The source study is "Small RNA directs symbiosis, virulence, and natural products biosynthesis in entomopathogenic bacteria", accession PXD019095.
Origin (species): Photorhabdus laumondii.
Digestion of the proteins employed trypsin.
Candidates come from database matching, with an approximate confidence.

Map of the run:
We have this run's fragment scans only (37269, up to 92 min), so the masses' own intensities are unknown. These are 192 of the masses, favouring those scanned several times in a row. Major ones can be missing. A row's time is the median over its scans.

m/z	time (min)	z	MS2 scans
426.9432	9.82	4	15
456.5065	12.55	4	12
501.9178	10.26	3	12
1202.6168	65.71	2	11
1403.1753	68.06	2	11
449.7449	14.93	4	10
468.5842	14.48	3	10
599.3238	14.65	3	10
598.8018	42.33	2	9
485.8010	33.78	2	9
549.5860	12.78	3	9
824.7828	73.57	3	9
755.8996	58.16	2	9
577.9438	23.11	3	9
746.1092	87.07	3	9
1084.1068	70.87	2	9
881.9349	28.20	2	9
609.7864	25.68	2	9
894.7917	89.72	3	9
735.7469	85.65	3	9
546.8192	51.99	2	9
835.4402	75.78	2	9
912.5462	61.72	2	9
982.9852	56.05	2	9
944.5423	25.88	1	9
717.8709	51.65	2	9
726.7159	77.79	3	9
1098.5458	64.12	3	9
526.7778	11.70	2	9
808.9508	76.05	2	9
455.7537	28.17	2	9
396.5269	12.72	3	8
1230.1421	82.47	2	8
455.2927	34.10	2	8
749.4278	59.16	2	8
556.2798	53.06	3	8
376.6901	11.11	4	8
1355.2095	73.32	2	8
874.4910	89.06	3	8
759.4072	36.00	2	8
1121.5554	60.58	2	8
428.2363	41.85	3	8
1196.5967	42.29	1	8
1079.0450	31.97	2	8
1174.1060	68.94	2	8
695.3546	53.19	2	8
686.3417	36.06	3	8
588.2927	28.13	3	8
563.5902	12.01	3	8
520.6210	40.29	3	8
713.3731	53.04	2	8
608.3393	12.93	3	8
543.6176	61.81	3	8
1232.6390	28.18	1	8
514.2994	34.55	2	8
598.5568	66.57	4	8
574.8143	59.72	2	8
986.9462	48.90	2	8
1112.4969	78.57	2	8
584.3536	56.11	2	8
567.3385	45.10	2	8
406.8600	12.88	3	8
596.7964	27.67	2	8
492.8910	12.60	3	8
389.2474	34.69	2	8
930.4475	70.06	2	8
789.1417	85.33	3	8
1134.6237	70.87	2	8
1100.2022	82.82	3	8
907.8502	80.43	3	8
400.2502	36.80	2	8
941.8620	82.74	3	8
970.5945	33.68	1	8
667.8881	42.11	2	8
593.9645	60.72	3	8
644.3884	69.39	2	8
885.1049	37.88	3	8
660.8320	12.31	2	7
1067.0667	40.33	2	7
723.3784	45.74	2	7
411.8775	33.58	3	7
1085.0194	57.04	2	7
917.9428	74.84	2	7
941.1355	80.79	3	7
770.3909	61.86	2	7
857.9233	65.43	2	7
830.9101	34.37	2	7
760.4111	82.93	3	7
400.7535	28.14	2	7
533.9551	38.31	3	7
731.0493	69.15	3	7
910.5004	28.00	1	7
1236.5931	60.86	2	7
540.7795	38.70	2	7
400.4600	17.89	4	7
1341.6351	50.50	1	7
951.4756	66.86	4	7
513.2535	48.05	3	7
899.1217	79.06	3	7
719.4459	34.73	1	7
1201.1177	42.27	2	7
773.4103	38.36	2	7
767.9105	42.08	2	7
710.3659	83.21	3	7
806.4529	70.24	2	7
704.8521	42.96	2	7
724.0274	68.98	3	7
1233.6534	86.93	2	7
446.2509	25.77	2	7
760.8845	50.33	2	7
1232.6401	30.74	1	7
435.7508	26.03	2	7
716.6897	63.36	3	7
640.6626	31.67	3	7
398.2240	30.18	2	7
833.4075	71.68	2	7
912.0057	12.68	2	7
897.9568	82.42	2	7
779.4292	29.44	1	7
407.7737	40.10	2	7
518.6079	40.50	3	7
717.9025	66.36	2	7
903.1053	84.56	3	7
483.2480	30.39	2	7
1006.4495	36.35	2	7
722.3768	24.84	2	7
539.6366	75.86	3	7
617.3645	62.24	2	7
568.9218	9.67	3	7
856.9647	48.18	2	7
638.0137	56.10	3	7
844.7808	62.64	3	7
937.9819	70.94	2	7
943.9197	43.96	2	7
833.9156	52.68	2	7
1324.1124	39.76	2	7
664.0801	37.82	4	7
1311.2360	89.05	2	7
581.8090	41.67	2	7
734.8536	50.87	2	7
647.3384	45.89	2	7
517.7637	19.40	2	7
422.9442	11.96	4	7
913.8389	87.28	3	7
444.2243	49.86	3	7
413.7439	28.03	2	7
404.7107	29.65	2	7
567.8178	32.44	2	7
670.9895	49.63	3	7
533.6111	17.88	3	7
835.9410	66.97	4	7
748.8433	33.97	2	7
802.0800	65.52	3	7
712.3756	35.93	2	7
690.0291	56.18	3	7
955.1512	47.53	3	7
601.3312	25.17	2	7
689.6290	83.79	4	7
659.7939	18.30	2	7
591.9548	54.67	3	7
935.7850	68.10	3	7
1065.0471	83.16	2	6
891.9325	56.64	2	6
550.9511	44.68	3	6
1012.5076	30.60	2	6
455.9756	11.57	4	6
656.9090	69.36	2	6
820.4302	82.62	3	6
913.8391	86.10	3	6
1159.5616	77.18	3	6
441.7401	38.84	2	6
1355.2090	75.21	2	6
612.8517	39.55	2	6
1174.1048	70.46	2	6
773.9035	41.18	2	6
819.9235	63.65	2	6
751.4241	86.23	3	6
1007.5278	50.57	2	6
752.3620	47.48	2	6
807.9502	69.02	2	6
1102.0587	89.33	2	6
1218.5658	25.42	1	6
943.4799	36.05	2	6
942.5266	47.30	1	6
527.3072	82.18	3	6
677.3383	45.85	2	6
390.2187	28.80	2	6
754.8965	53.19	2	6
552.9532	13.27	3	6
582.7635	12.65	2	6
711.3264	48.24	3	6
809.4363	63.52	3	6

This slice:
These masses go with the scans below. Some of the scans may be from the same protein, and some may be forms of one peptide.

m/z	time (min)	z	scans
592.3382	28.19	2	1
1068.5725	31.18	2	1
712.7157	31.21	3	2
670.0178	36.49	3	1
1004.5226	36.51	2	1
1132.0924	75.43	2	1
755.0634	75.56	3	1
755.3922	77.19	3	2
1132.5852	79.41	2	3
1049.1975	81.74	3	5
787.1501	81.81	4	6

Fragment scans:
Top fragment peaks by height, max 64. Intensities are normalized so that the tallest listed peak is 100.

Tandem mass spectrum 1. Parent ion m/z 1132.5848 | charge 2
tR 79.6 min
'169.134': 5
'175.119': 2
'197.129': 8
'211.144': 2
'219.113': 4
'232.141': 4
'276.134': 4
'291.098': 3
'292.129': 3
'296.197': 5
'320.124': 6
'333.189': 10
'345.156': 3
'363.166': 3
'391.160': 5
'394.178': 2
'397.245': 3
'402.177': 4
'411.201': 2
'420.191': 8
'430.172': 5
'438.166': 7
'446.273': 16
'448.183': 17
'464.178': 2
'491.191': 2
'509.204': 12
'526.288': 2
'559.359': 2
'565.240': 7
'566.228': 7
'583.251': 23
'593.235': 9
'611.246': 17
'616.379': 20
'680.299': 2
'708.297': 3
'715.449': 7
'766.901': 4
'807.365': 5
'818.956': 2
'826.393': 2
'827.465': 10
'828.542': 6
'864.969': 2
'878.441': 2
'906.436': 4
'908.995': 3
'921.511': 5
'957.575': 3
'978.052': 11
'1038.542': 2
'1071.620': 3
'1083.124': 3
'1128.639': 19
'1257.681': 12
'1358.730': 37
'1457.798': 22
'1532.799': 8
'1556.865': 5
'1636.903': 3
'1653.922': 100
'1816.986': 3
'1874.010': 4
Shortlist:
1) N(+0.98)GFAGYPVVTEGNELVGIITGR (98%)
From: Inosine-5'-monophosphate dehydrogenase (guaB, A0A6L9JFE6)
Matched peaks: 169.134 internal PV-CO, 175.119 y1, 197.129 internal PV, 219.113 internal FA, 232.141 y2, 276.134 internal GFA, 292.129 a3, 296.197 internal PVV, 320.124 b3, 333.189 y3, 363.166 a4, 391.160 b4, 397.245 internal PVVT, 420.191 a5, 430.172 b5-H2O, 446.273 y4, 448.183 b5, 526.288 internal PVVTE, 559.359 y5, 583.251 a6, 593.235 b6-H2O, 611.246 b6, 616.379 y6, 680.299 a7, 708.297 b7, 715.449 y7, 807.365 b8, 818.956 y16-NH3^2, 827.465 y16^2, 878.441 a9, 906.436 b9, 908.995 y17^2, 957.575 y9, 1071.620 y10, 1128.639 y11, 1257.681 y12, 1358.730 y13, 1457.798 y14, 1556.865 y15, 1636.903 y16-NH3, 1653.922 y16, 1816.986 y17, 1874.010 y18

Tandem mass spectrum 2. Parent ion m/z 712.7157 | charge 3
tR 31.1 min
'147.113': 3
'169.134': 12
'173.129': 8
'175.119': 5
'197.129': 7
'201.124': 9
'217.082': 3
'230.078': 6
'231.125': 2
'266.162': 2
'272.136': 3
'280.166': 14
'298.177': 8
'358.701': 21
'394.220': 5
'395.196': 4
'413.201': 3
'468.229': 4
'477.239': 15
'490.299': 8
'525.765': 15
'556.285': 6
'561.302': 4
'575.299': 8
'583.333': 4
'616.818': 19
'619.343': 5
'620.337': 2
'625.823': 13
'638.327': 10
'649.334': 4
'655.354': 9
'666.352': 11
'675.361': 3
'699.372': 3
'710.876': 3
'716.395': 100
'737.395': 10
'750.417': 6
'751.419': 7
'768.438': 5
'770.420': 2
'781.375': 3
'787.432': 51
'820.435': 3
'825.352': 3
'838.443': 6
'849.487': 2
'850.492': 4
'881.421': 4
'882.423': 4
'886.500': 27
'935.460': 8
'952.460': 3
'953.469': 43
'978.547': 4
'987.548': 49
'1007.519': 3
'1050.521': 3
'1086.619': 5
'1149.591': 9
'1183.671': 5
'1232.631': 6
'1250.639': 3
Shortlist:
1) KHESGVVTDPVTVAPETTLR (99%)
From: Inosine-5'-monophosphate dehydrogenase (guaB, A0A6L9JFE6)
Matched peaks: 169.134 internal PV-CO, 173.129 internal VT-CO, 175.119 y1, 197.129 internal PV, 201.124 internal VT, 217.082 internal ES, 266.162 b2, 280.166 internal PVT-H2O, 298.177 internal PVT, 358.701 y6^2, 394.220 y7^2, 413.201 internal VTDP, 468.229 b9-H2O^2, 477.239 b9^2, 490.299 y4, 525.765 b10^2, 575.299 b11^2, 583.333 y11-H2O^2, 616.818 b12-H2O^2, 619.343 y5, 620.337 y5 iso1, 625.823 b12^2, 638.327 b6, 666.352 b13-H2O^2, 675.361 b13^2, 699.372 y6-NH3, 710.876 b14^2, 716.395 y6, 737.395 b7, 787.432 y7, 820.435 b8-H2O, 838.443 b8, 886.500 y8, 935.460 b9-H2O, 953.469 b9, 987.548 y9, 1050.521 b10, 1086.619 y10, 1149.591 b11, 1183.671 y11, 1232.631 b12-H2O, 1250.639 b12

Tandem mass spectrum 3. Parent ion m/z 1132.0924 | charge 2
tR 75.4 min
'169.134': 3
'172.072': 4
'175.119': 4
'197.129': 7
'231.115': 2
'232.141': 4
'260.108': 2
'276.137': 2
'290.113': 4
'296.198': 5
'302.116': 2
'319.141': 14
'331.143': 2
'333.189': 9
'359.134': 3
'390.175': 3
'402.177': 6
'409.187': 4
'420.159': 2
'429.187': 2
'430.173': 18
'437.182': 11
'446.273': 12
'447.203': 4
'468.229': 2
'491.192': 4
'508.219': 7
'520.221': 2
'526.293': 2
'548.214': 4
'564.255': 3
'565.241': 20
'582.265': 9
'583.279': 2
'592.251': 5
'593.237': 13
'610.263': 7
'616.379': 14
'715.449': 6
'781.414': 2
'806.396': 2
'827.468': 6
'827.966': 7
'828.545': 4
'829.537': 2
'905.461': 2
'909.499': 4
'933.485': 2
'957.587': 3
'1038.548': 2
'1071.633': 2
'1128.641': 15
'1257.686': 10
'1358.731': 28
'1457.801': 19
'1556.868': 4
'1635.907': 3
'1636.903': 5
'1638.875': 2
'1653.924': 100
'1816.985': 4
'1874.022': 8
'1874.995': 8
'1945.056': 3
Compared with scan 1, this peptide measures about 0.98 Da lighter. Shared peaks include scan 1's y12, y13, y14, y15, y16, y16^2, y17 and y18. Shifted by that mass: scan 1's b3 to 319.141, b4 to 390.175, b5 to 447.203, b6 to 610.263, b9 to 905.461.
Shortlist:
1) NGFAGYPVVTEGNELVGIITGR (99%)
From: Inosine-5'-monophosphate dehydrogenase (guaB, A0A6L9JFE6)
Matched peaks: 169.134 internal PV-CO, 172.072 b2, 175.119 y1, 197.129 internal PV, 232.141 y2, 276.137 internal GFA, 296.198 internal PVV, 302.116 b3-NH3, 319.141 b3, 333.189 y3, 390.175 b4, 429.187 b5-H2O, 430.173 b5-NH3, 446.273 y4, 447.203 b5, 526.293 internal PVVTE, 582.265 a6, 583.279 a6 iso1, 592.251 b6-H2O, 593.237 b6-NH3, 610.263 b6, 616.379 y6, 715.449 y7, 827.468 y16^2, 827.966 y16^2 iso1, 905.461 b9, 1128.641 y11, 1257.686 y12, 1358.731 y13, 1457.801 y14, 1556.868 y15, 1635.907 y16-H2O, 1636.903 y16-NH3, 1653.924 y16, 1816.985 y17, 1874.022 y18, 1874.995 y18 iso1, 1945.056 y19

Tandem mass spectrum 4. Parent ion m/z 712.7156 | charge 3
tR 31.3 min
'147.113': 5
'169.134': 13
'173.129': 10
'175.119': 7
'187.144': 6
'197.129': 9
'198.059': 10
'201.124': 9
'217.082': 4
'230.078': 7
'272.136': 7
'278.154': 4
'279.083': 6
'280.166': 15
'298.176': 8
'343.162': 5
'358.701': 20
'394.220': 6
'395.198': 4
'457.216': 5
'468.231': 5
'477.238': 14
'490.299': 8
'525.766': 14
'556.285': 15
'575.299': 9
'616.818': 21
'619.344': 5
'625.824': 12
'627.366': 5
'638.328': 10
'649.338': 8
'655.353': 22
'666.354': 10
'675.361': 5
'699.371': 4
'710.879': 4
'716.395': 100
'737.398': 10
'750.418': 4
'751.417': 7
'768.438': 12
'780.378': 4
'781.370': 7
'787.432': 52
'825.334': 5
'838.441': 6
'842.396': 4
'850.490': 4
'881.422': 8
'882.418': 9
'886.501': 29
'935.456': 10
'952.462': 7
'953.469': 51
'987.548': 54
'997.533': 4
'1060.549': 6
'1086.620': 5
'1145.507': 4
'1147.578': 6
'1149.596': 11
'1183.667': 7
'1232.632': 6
Same precursor as scan 2 and at about the same time. The peaks in common include scan 2's y6, y6^2, y7, y7^2, y8, y9, y10 and y11.
Shortlist:
1) KHESGVVTDPVTVAPETTLR (99%)
From: Inosine-5'-monophosphate dehydrogenase (guaB, A0A6L9JFE6)
Matched peaks: 169.134 internal PV-CO, 173.129 internal VT-CO, 175.119 y1, 197.129 internal PV, 201.124 internal VT, 217.082 internal ES, 280.166 internal PVT-H2O, 298.176 internal PVT, 358.701 y6^2, 394.220 y7^2, 468.231 b9-H2O^2, 477.238 b9^2, 490.299 y4, 525.766 b10^2, 575.299 b11^2, 616.818 b12-H2O^2, 619.344 y5, 625.824 b12^2, 638.328 b6, 666.354 b13-H2O^2, 675.361 b13^2, 699.371 y6-NH3, 710.879 b14^2, 716.395 y6, 737.398 b7, 787.432 y7, 838.441 b8, 886.501 y8, 935.456 b9-H2O, 953.469 b9, 987.548 y9, 1086.620 y10, 1149.596 b11, 1183.667 y11, 1232.632 b12-H2O

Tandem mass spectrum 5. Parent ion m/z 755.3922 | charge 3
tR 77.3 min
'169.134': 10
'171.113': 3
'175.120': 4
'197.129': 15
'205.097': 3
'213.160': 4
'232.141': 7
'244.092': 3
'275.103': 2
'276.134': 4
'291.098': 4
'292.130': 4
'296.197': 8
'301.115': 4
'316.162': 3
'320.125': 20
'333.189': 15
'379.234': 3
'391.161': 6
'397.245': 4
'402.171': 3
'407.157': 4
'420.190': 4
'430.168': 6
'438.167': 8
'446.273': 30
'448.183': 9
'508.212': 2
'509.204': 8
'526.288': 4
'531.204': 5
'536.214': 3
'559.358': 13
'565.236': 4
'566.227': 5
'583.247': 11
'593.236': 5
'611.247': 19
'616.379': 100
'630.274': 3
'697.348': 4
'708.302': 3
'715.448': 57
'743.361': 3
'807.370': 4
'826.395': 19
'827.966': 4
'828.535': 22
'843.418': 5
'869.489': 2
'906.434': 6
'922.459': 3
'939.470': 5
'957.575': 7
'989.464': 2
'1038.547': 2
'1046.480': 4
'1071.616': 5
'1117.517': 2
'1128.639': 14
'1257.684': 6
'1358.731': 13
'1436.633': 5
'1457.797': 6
Same neutral mass as scan 1, at another charge, but 2 min earlier. The peaks in common include that scan's y6, y7, y9, y10, y11, y12, y13 and y14.
Shortlist:
1) N(+0.98)GFAGYPVVTEGNELVGIITGR (98%)
From: Inosine-5'-monophosphate dehydrogenase (guaB, A0A6L9JFE6)
Matched peaks: 169.134 internal PV-CO, 171.113 internal GI, 175.120 y1, 197.129 internal PV, 205.097 internal GF, 213.160 internal LV, 232.141 y2, 244.092 internal NE, 276.134 internal GFA, 292.130 a3, 296.197 internal PVV, 301.115 internal EGN, 316.162 y3-NH3, 320.125 b3, 333.189 y3, 391.161 b4, 397.245 internal PVVT, 420.190 a5, 430.168 b5-H2O, 446.273 y4, 448.183 b5, 526.288 internal PVVTE, 559.358 y5, 583.247 a6, 593.236 b6-H2O, 611.247 b6, 616.379 y6, 708.302 b7, 715.448 y7, 807.370 b8, 828.535 y8, 906.434 b9, 957.575 y9, 1071.616 y10, 1128.639 y11, 1257.684 y12, 1358.731 y13, 1436.633 b14, 1457.797 y14

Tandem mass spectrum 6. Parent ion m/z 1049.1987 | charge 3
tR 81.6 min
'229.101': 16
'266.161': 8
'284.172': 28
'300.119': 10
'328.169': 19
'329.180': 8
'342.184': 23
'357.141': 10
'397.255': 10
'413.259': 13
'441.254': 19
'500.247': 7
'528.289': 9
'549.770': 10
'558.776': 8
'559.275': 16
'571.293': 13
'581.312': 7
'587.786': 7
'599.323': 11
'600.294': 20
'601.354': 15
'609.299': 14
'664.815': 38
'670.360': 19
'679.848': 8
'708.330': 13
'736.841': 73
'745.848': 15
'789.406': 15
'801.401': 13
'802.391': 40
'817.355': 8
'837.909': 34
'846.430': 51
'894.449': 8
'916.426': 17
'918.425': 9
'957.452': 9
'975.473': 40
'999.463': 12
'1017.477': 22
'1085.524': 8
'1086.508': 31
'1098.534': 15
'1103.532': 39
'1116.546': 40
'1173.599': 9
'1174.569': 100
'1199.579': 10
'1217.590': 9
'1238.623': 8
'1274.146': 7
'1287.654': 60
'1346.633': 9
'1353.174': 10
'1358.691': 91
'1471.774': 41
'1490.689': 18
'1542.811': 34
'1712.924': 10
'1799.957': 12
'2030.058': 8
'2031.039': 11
Shortlist:
1) PVMLSAAMDTVTESGLAIALAQEGGMGFIHK (65%)
2) VPMLSAAMDTVTESGLAIALAQEGGMGFIHK (10%)
3) none of these (25%)
The order of two neighbouring residues is in doubt.
Matched peaks (best match): 266.161 y2-H2O, 284.172 y2, 328.169 b3, 329.180 internal SGLA, 397.255 y3, 413.259 a4, 441.254 b4, 528.289 b5, 581.312 b6-H2O, 587.786 y11^2, 599.323 b6, 670.360 b7, 679.848 y13^2, 789.406 y7, 801.401 b8, 846.430 y8, 916.426 b9, 975.473 y9, 999.463 b10-H2O, 1017.477 b10, 1085.524 y10-H2O, 1086.508 y10-NH3, 1098.534 b11-H2O, 1103.532 y10, 1116.546 b11, 1174.569 y11, 1199.579 b12-H2O, 1217.590 b12, 1238.623 y24^2, 1274.146 y25^2, 1287.654 y12, 1346.633 b13, 1353.174 y27^2, 1358.691 y13, 1471.774 y14, 1490.689 b15, 1542.811 y15, 1712.924 y17, 1799.957 y18

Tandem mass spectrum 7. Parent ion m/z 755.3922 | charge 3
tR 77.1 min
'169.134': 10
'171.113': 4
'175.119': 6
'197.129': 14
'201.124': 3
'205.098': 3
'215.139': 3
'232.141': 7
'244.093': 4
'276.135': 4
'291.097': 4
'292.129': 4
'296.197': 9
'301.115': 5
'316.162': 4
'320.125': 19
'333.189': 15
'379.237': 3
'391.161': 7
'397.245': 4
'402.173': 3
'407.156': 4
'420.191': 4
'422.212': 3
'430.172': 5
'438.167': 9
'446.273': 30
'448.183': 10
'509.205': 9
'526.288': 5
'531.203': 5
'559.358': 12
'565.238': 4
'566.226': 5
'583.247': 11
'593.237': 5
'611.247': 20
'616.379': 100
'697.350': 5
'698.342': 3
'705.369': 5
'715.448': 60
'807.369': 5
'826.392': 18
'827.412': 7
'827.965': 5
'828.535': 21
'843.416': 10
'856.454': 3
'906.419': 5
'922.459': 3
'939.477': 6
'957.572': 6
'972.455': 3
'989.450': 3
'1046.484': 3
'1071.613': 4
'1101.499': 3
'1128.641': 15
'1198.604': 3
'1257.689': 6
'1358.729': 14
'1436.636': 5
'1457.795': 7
Same precursor as scan 5 and at about the same time. Shared peaks include that scan's y7, y8, y9, y10, y11, y12, y13 and y14.
Shortlist:
1) N(+0.98)GFAGYPVVTEGNELVGIITGR (98%)
From: Inosine-5'-monophosphate dehydrogenase (guaB, A0A6L9JFE6)
Matched peaks: 169.134 internal PV-CO, 171.113 internal GI, 175.119 y1, 197.129 internal PV, 201.124 internal VT, 205.098 internal GF, 215.139 internal IT, 232.141 y2, 244.093 internal NE, 276.135 internal GFA, 292.129 a3, 296.197 internal PVV, 301.115 internal EGN, 316.162 y3-NH3, 320.125 b3, 333.189 y3, 391.161 b4, 397.245 internal PVVT, 420.191 a5, 430.172 b5-H2O, 446.273 y4, 448.183 b5, 526.288 internal PVVTE, 559.358 y5, 583.247 a6, 593.237 b6-H2O, 611.247 b6, 616.379 y6, 715.448 y7, 807.369 b8, 828.535 y8, 957.572 y9, 1071.613 y10, 1128.641 y11, 1257.689 y12, 1358.729 y13, 1436.636 b14, 1457.795 y14

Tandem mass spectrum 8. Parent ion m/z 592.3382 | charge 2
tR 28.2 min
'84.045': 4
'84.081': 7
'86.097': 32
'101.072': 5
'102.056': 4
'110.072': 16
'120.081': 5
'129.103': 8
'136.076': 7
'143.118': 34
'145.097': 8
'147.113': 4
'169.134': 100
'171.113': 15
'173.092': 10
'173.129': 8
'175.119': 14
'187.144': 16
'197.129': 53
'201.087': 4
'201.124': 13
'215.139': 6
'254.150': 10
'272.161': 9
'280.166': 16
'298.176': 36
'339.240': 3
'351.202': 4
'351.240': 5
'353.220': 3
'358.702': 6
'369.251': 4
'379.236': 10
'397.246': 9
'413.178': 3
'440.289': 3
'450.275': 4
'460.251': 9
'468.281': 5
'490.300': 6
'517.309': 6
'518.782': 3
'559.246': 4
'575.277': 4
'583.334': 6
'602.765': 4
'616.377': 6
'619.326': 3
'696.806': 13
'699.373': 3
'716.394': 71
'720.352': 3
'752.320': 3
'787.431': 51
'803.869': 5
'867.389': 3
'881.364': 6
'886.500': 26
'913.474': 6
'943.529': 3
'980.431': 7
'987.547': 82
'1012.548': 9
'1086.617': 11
Against scan 4, the neutral mass is about 952.46 Da lighter. Shared peaks include that scan's y1, y4, y6, y6^2, y7, y8, y9 and y10. Moved by the same mass: that scan's b11 to 197.129 (b2 here).
Shortlist:
1) PVTVAPETTLR (99%)
From: Inosine-5'-monophosphate dehydrogenase (guaB, A0A6L9JFE6)
Matched peaks: 84.045 imm. E-H2O, 86.097 imm. L/I, 102.056 imm. E, 143.118 internal VA-CO, 169.134 a2, 171.113 internal VA, 173.129 internal VT-CO, 175.119 y1, 187.144 internal TL-CO, 197.129 b2, 201.124 internal VT, 215.139 internal TL, 254.150 internal TVA-H2O, 272.161 internal TVA, 280.166 b3-H2O, 298.176 b3, 358.702 y6^2, 369.251 a4, 379.236 b4-H2O, 397.246 b4, 440.289 a5, 450.275 b5-H2O, 468.281 b5, 490.300 y4, 583.334 precursor-H2O^2, 699.373 y6-NH3, 716.394 y6, 787.431 y7, 886.500 y8, 987.547 y9, 1086.617 y10

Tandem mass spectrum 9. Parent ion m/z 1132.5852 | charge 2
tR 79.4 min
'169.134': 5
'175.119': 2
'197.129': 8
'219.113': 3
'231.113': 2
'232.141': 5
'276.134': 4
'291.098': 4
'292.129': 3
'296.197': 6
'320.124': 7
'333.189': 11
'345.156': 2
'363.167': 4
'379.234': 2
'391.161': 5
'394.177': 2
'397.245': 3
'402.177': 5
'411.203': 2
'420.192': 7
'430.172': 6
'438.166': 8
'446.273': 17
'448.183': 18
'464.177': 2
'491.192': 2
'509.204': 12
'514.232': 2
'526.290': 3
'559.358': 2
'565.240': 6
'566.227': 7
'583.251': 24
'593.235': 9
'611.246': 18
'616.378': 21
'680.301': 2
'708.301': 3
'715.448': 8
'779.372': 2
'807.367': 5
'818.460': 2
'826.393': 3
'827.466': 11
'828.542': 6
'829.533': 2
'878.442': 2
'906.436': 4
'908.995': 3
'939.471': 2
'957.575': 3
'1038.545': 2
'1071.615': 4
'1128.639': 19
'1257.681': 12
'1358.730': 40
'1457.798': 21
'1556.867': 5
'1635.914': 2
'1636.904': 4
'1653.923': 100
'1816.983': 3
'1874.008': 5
The same precursor as scan 1 and at about the same time. The peaks in common include that scan's y13, y14, y15, y16, y16^2, y17, y17^2 and y18.
Shortlist:
1) N(+0.98)GFAGYPVVTEGNELVGIITGR (98%)
From: Inosine-5'-monophosphate dehydrogenase (guaB, A0A6L9JFE6)
Matched peaks: 169.134 internal PV-CO, 175.119 y1, 197.129 internal PV, 219.113 internal FA, 232.141 y2, 276.134 internal GFA, 292.129 a3, 296.197 internal PVV, 320.124 b3, 333.189 y3, 363.167 a4, 391.161 b4, 397.245 internal PVVT, 420.192 a5, 430.172 b5-H2O, 446.273 y4, 448.183 b5, 526.290 internal PVVTE, 559.358 y5, 583.251 a6, 593.235 b6-H2O, 611.246 b6, 616.378 y6, 680.301 a7, 708.301 b7, 715.448 y7, 779.372 a8, 807.367 b8, 818.460 y16-H2O^2, 827.466 y16^2, 878.442 a9, 906.436 b9, 908.995 y17^2, 957.575 y9, 1071.615 y10, 1128.639 y11, 1257.681 y12, 1358.730 y13, 1457.798 y14, 1556.867 y15, 1635.914 y16-H2O, 1636.904 y16-NH3, 1653.923 y16, 1816.983 y17, 1874.008 y18

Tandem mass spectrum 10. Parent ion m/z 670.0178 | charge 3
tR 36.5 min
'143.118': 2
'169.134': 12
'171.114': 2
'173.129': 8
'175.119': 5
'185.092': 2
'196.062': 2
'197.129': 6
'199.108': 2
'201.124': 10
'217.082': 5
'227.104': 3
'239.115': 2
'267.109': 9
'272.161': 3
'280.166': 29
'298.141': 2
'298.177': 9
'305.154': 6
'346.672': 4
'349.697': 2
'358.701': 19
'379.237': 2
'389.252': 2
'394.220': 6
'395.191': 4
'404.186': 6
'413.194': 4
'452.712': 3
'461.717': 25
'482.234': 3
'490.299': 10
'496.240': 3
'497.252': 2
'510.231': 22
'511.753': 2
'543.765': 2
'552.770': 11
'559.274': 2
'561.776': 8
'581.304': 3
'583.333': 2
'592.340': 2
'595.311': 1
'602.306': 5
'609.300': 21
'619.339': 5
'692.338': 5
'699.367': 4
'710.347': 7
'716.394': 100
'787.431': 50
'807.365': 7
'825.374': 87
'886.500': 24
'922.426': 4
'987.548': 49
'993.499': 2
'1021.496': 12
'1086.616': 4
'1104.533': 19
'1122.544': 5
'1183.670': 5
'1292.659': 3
Relative to scan 4, the neutral mass is about 128.09 Da lighter. Shared peaks include that scan's y6, y6^2, y7, y7^2, y8, y9, y10 and y11. Shifted by that mass, divided by the ion's charge: that scan's b6 to 510.231 (b5 here), b7 to 609.300 (b6 here), b8 to 710.347 (b7 here), b9 to 825.374 (b8 here), b9^2 to 413.194 (b8^2 here).
Shortlist:
1) HESGVVTDPVTVAPETTLR (99%)
From: Inosine-5'-monophosphate dehydrogenase (guaB, A0A6L9JFE6)
Matched peaks: 143.118 internal VA-CO, 169.134 internal PV-CO, 171.114 internal VA, 173.129 internal VT-CO, 175.119 y1, 197.129 internal PV, 199.108 internal PE-CO, 201.124 internal VT, 217.082 internal ES, 227.104 internal PE, 239.115 a2, 267.109 b2, 272.161 internal TVA, 280.166 internal PVT-H2O, 298.141 internal APE, 298.177 internal PVT, 305.154 b6^2, 346.672 b7-H2O^2, 349.697 y6-H2O^2, 358.701 y6^2, 389.252 y3, 394.220 y7^2, 404.186 b8-H2O^2, 413.194 b8^2, 452.712 b9-H2O^2, 461.717 b9^2, 482.234 a5, 490.299 y4, 510.231 b5, 552.770 b11-H2O^2, 561.776 b11^2, 581.304 a6, 583.333 y11-H2O^2, 592.340 y11^2, 609.300 b6, 619.339 y5, 692.338 b7-H2O, 699.367 y6-NH3, 710.347 b7, 716.394 y6, 787.431 y7, 807.365 b8-H2O, 825.374 b8, 886.500 y8, 922.426 b9, 987.548 y9, 993.499 a10, 1021.496 b10, 1086.616 y10, 1104.533 b11-H2O, 1122.544 b11, 1183.670 y11, 1292.659 b13

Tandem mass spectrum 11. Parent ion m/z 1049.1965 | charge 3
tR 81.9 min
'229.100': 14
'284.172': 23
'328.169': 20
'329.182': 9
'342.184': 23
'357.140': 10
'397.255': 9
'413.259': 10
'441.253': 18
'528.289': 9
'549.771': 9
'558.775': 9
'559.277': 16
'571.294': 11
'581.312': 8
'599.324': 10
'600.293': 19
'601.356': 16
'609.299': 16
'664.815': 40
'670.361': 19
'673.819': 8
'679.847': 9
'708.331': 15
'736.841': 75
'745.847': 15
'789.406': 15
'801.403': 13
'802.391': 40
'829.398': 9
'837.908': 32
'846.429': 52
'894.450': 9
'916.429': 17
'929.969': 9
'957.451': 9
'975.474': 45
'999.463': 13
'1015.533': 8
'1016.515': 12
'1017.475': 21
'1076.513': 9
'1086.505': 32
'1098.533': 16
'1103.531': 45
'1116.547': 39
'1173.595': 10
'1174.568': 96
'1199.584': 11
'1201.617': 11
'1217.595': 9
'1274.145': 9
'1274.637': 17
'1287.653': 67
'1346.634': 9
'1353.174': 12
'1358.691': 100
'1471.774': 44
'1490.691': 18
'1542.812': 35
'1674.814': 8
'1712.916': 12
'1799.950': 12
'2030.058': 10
Shortlist:
1) PVMLSAAMDTVTESGLAIALAQEGGMGFIHK (70%)
2) none of these (30%)
Matched peaks: 284.172 y2, 328.169 b3, 329.182 internal SGLA, 397.255 y3, 413.259 a4, 441.253 b4, 528.289 b5, 581.312 b6-H2O, 599.324 b6, 670.361 b7, 679.847 y13^2, 789.406 y7, 801.403 b8, 829.398 y8-NH3, 846.429 y8, 916.429 b9, 975.474 y9, 999.463 b10-H2O, 1015.533 y20^2, 1017.475 b10, 1086.505 y10-NH3, 1098.533 b11-H2O, 1103.531 y10, 1116.547 b11, 1174.568 y11, 1199.584 b12-H2O, 1217.595 b12, 1274.145 y25^2, 1274.637 y25^2 iso1, 1287.653 y12, 1346.634 b13, 1353.174 y27^2, 1358.691 y13, 1471.774 y14, 1490.691 b15, 1542.812 y15, 1674.814 b17, 1712.916 y17, 1799.950 y18, 2030.058 y20

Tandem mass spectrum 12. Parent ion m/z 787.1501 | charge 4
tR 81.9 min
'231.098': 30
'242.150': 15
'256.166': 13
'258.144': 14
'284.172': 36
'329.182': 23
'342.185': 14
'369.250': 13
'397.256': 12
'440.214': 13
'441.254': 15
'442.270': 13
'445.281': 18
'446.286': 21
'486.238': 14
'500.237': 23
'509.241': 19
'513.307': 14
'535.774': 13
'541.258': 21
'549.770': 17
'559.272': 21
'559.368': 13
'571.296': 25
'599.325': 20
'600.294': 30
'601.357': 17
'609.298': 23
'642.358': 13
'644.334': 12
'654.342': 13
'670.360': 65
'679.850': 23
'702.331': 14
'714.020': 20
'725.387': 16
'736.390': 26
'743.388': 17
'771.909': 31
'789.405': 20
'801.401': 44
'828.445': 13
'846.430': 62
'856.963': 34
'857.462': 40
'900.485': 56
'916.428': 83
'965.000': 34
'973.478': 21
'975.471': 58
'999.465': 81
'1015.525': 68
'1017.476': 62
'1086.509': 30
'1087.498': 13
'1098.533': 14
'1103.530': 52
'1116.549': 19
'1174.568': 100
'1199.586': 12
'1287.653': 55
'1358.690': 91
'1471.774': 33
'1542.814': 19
Shortlist:
1) VPMLSAAMDTVTESGLAIALAQEGGMGFIHK (98%)
From: Inosine-5'-monophosphate dehydrogenase (guaB, A0A6L9JFE6)
Matched peaks: 231.098 internal TE, 242.150 internal GLA, 256.166 internal AIA, 258.144 internal SGL, 284.172 y2, 329.182 internal SGLA, 342.185 internal PML, 369.250 internal LAIA, 397.256 y3, 441.254 b4, 571.296 internal PMLSAA, 599.325 b6, 642.358 a7, 644.334 y12^2, 670.360 b7, 679.850 y13^2, 736.390 y14^2, 771.909 y15^2, 789.405 y7, 801.401 b8, 828.445 y16^2, 846.430 y8, 856.963 y17^2, 857.462 y17^2 iso1, 900.485 y18^2, 916.428 b9, 965.000 y19^2, 975.471 y9, 999.465 b10-H2O, 1015.525 y20^2, 1017.476 b10, 1086.509 y10-NH3, 1087.498 y10-NH3 iso1, 1098.533 b11-H2O, 1103.530 y10, 1116.549 b11, 1174.568 y11, 1199.586 b12-H2O, 1287.653 y12, 1358.690 y13, 1471.774 y14, 1542.814 y15

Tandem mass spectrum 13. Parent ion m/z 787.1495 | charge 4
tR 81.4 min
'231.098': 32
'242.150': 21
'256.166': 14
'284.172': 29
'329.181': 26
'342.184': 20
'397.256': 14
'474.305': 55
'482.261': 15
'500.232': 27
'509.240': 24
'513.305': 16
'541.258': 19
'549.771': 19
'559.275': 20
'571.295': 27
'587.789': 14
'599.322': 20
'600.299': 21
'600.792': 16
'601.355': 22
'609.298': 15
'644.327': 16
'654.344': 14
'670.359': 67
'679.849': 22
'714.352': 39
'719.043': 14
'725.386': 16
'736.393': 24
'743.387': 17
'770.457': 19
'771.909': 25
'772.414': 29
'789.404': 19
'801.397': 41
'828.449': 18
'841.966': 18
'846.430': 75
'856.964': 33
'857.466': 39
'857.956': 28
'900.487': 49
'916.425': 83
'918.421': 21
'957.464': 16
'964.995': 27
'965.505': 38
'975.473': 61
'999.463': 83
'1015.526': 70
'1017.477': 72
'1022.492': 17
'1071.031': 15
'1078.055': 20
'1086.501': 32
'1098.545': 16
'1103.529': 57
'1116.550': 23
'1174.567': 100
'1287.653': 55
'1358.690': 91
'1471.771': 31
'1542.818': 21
The same precursor as scan 12. Shared peaks include that scan's y14^2, y15, y15^2, y16^2, y17^2, y18^2, y19^2 and y20^2.
Shortlist:
1) VPMLSAAMDTVTESGLAIALAQEGGMGFIHK (99%)
From: Inosine-5'-monophosphate dehydrogenase (guaB, A0A6L9JFE6)
Matched peaks: 231.098 internal TE, 242.150 internal GLA, 256.166 internal AIA, 284.172 y2, 329.181 internal SGLA, 342.184 internal PML, 397.256 y3, 571.295 internal PMLSAA, 587.789 y11^2, 599.322 b6, 601.355 y5, 644.327 y12^2, 670.359 b7, 679.849 y13^2, 736.393 y14^2, 771.909 y15^2, 772.414 y15^2 iso1, 789.404 y7, 801.397 b8, 828.449 y16^2, 846.430 y8, 856.964 y17^2, 857.466 y17^2 iso1, 857.956 y17^2 iso2, 900.487 y18^2, 916.425 b9, 957.464 y9-H2O, 964.995 y19^2, 965.505 y19^2 iso1, 975.473 y9, 999.463 b10-H2O, 1015.526 y20^2, 1017.477 b10, 1086.501 y10-NH3, 1098.545 b11-H2O, 1103.529 y10, 1116.550 b11, 1174.567 y11, 1287.653 y12, 1358.690 y13, 1471.771 y14, 1542.818 y15

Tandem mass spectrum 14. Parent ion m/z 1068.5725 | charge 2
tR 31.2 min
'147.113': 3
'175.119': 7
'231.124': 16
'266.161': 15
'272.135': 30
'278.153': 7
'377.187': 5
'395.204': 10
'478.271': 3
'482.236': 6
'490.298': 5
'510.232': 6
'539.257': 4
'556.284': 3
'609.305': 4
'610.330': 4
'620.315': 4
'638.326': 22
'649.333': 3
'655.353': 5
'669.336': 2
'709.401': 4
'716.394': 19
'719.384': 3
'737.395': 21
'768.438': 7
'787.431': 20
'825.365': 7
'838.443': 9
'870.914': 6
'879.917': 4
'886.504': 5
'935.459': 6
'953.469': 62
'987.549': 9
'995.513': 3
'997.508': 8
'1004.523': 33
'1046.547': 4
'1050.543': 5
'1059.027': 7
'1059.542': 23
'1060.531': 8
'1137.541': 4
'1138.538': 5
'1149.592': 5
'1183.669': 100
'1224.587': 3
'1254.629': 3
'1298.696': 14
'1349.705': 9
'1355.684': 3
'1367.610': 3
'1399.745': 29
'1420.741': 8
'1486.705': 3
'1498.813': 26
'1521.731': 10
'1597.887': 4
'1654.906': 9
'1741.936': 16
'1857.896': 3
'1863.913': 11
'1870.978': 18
The same neutral mass as scan 2, in a different charge state and at about the same time. Shared peaks include scan 2's b11, y1, y4, y6, y7, y8, y9 and y11.
Shortlist:
1) KHESGVVTDPVTVAPETTLR (99%)
From: Inosine-5'-monophosphate dehydrogenase (guaB, A0A6L9JFE6)
Matched peaks: 175.119 y1, 266.161 b2, 395.204 b3, 482.236 b4, 490.298 y4, 539.257 b5, 610.330 a6, 620.315 b6-H2O, 638.326 b6, 709.401 a7, 716.394 y6, 719.384 b7-H2O, 737.395 b7, 787.431 y7, 838.443 b8, 886.504 y8, 935.459 b9-H2O, 953.469 b9, 987.549 y9, 995.513 y19-H2O^2, 1004.523 y19^2, 1149.592 b11, 1183.669 y11, 1298.696 y12, 1349.705 b13, 1399.745 y13, 1420.741 b14, 1498.813 y14, 1597.887 y15, 1654.906 y16, 1741.936 y17, 1870.978 y18

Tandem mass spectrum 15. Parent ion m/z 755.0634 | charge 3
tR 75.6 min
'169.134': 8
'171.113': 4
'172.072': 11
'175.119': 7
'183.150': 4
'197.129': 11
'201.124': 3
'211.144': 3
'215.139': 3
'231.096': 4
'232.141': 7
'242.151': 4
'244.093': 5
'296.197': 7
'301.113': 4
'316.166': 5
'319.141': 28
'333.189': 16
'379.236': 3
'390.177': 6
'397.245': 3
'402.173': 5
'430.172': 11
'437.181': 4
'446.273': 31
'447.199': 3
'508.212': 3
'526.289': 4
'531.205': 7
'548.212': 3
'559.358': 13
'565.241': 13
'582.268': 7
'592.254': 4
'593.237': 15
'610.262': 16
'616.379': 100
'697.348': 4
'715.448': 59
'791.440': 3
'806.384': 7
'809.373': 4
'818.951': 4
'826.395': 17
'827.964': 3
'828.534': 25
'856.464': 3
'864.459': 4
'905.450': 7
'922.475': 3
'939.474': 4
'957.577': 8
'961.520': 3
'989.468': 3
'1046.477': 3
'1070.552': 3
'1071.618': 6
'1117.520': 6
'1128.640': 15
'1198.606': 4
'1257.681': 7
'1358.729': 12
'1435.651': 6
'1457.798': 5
Same neutral mass as scan 3, at another charge and at about the same time. The peaks in common include that scan's y3, y4, y6, y7, y11, y12, y13 and y14.
Shortlist:
1) NGFAGYPVVTEGNELVGIITGR (99%)
From: Inosine-5'-monophosphate dehydrogenase (guaB, A0A6L9JFE6)
Matched peaks: 169.134 internal PV-CO, 171.113 internal GI, 172.072 b2, 175.119 y1, 197.129 internal PV, 201.124 internal VT, 215.139 internal IT, 231.096 internal TE, 232.141 y2, 244.093 internal NE, 296.197 internal PVV, 301.113 internal EGN, 316.166 y3-NH3, 319.141 b3, 333.189 y3, 390.177 b4, 397.245 internal PVVT, 430.172 b5-NH3, 446.273 y4, 447.199 b5, 526.289 internal PVVTE, 559.358 y5, 582.268 a6, 592.254 b6-H2O, 593.237 b6-NH3, 610.262 b6, 616.379 y6, 715.448 y7, 806.384 b8, 818.951 y16-NH3^2, 828.534 y8, 905.450 b9, 957.577 y9, 989.468 b10-NH3, 1071.618 y10, 1128.640 y11, 1257.681 y12, 1358.729 y13, 1435.651 b14, 1457.798 y14

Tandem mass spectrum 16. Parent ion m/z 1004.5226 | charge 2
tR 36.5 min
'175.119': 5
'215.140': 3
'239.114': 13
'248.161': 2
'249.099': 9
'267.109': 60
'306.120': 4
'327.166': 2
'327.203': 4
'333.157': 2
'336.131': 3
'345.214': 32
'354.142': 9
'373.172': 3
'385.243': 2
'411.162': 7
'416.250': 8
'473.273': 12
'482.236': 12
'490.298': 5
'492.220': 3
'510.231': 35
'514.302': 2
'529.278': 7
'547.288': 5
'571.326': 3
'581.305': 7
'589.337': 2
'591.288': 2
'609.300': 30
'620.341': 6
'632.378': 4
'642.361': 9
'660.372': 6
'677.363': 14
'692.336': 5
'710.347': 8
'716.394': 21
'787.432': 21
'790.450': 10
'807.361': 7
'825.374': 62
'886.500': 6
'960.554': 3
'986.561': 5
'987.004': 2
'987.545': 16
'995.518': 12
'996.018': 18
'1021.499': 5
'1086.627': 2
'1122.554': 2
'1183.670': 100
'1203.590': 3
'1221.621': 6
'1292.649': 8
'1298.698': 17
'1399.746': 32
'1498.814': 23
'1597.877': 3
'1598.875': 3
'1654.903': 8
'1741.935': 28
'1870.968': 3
Same neutral mass as scan 10, in a different charge state and at about the same time. Recurring here: scan 10's b13, y1, y4, y6, y7, y8, y9 and y11.
Shortlist:
1) HESGVVTDPVTVAPETTLR (99%)
From: Inosine-5'-monophosphate dehydrogenase (guaB, A0A6L9JFE6)
Matched peaks: 175.119 y1, 215.140 internal TL, 239.114 a2, 249.099 b2-H2O, 267.109 b2, 336.131 b3-H2O, 354.142 b3, 373.172 internal ESGV, 411.162 b4, 473.273 y4-NH3, 482.236 a5, 490.298 y4, 492.220 b5-H2O, 510.231 b5, 581.305 a6, 591.288 b6-H2O, 609.300 b6, 692.336 b7-H2O, 710.347 b7, 716.394 y6, 787.432 y7, 807.361 b8-H2O, 825.374 b8, 886.500 y8, 987.545 y9, 995.518 precursor-H2O^2, 996.018 precursor-NH3^2, 1021.499 b10, 1122.554 b11, 1183.670 y11, 1221.621 b12, 1292.649 b13, 1298.698 y12, 1399.746 y13, 1498.814 y14, 1597.877 y15, 1598.875 y15 iso1, 1654.903 y16, 1741.935 y17, 1870.968 y18

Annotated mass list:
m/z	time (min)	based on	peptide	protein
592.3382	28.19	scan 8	PVTVAPETTLR	guaB
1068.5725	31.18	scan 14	KHESGVVTDPVTVAPETTLR	guaB
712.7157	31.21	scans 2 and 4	KHESGVVTDPVTVAPETTLR	guaB
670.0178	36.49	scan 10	HESGVVTDPVTVAPETTLR	guaB
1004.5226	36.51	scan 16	HESGVVTDPVTVAPETTLR	guaB
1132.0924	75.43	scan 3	NGFAGYPVVTEGNELVGIITGR	guaB
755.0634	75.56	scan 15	NGFAGYPVVTEGNELVGIITGR	guaB
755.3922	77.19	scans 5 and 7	N(+0.98)GFAGYPVVTEGNELVGIITGR	guaB
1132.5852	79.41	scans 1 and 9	N(+0.98)GFAGYPVVTEGNELVGIITGR	guaB
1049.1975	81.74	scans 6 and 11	PVMLSAAMDTVTESGLAIALAQEGGMGFIHK (uncertain)	-
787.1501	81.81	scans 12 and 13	VPMLSAAMDTVTESGLAIALAQEGGMGFIHK	guaB

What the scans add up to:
- Scans 1, 2, 3, 4, 5, 7, 8, 9, 10, 12, 13, 14, 15 and 16: 5 peptides of Inosine-5'-monophosphate dehydrogenase (guaB, A0A6L9JFE6). These scans cover residues 42-72, 88-107 and 116-137 of its 488 residues.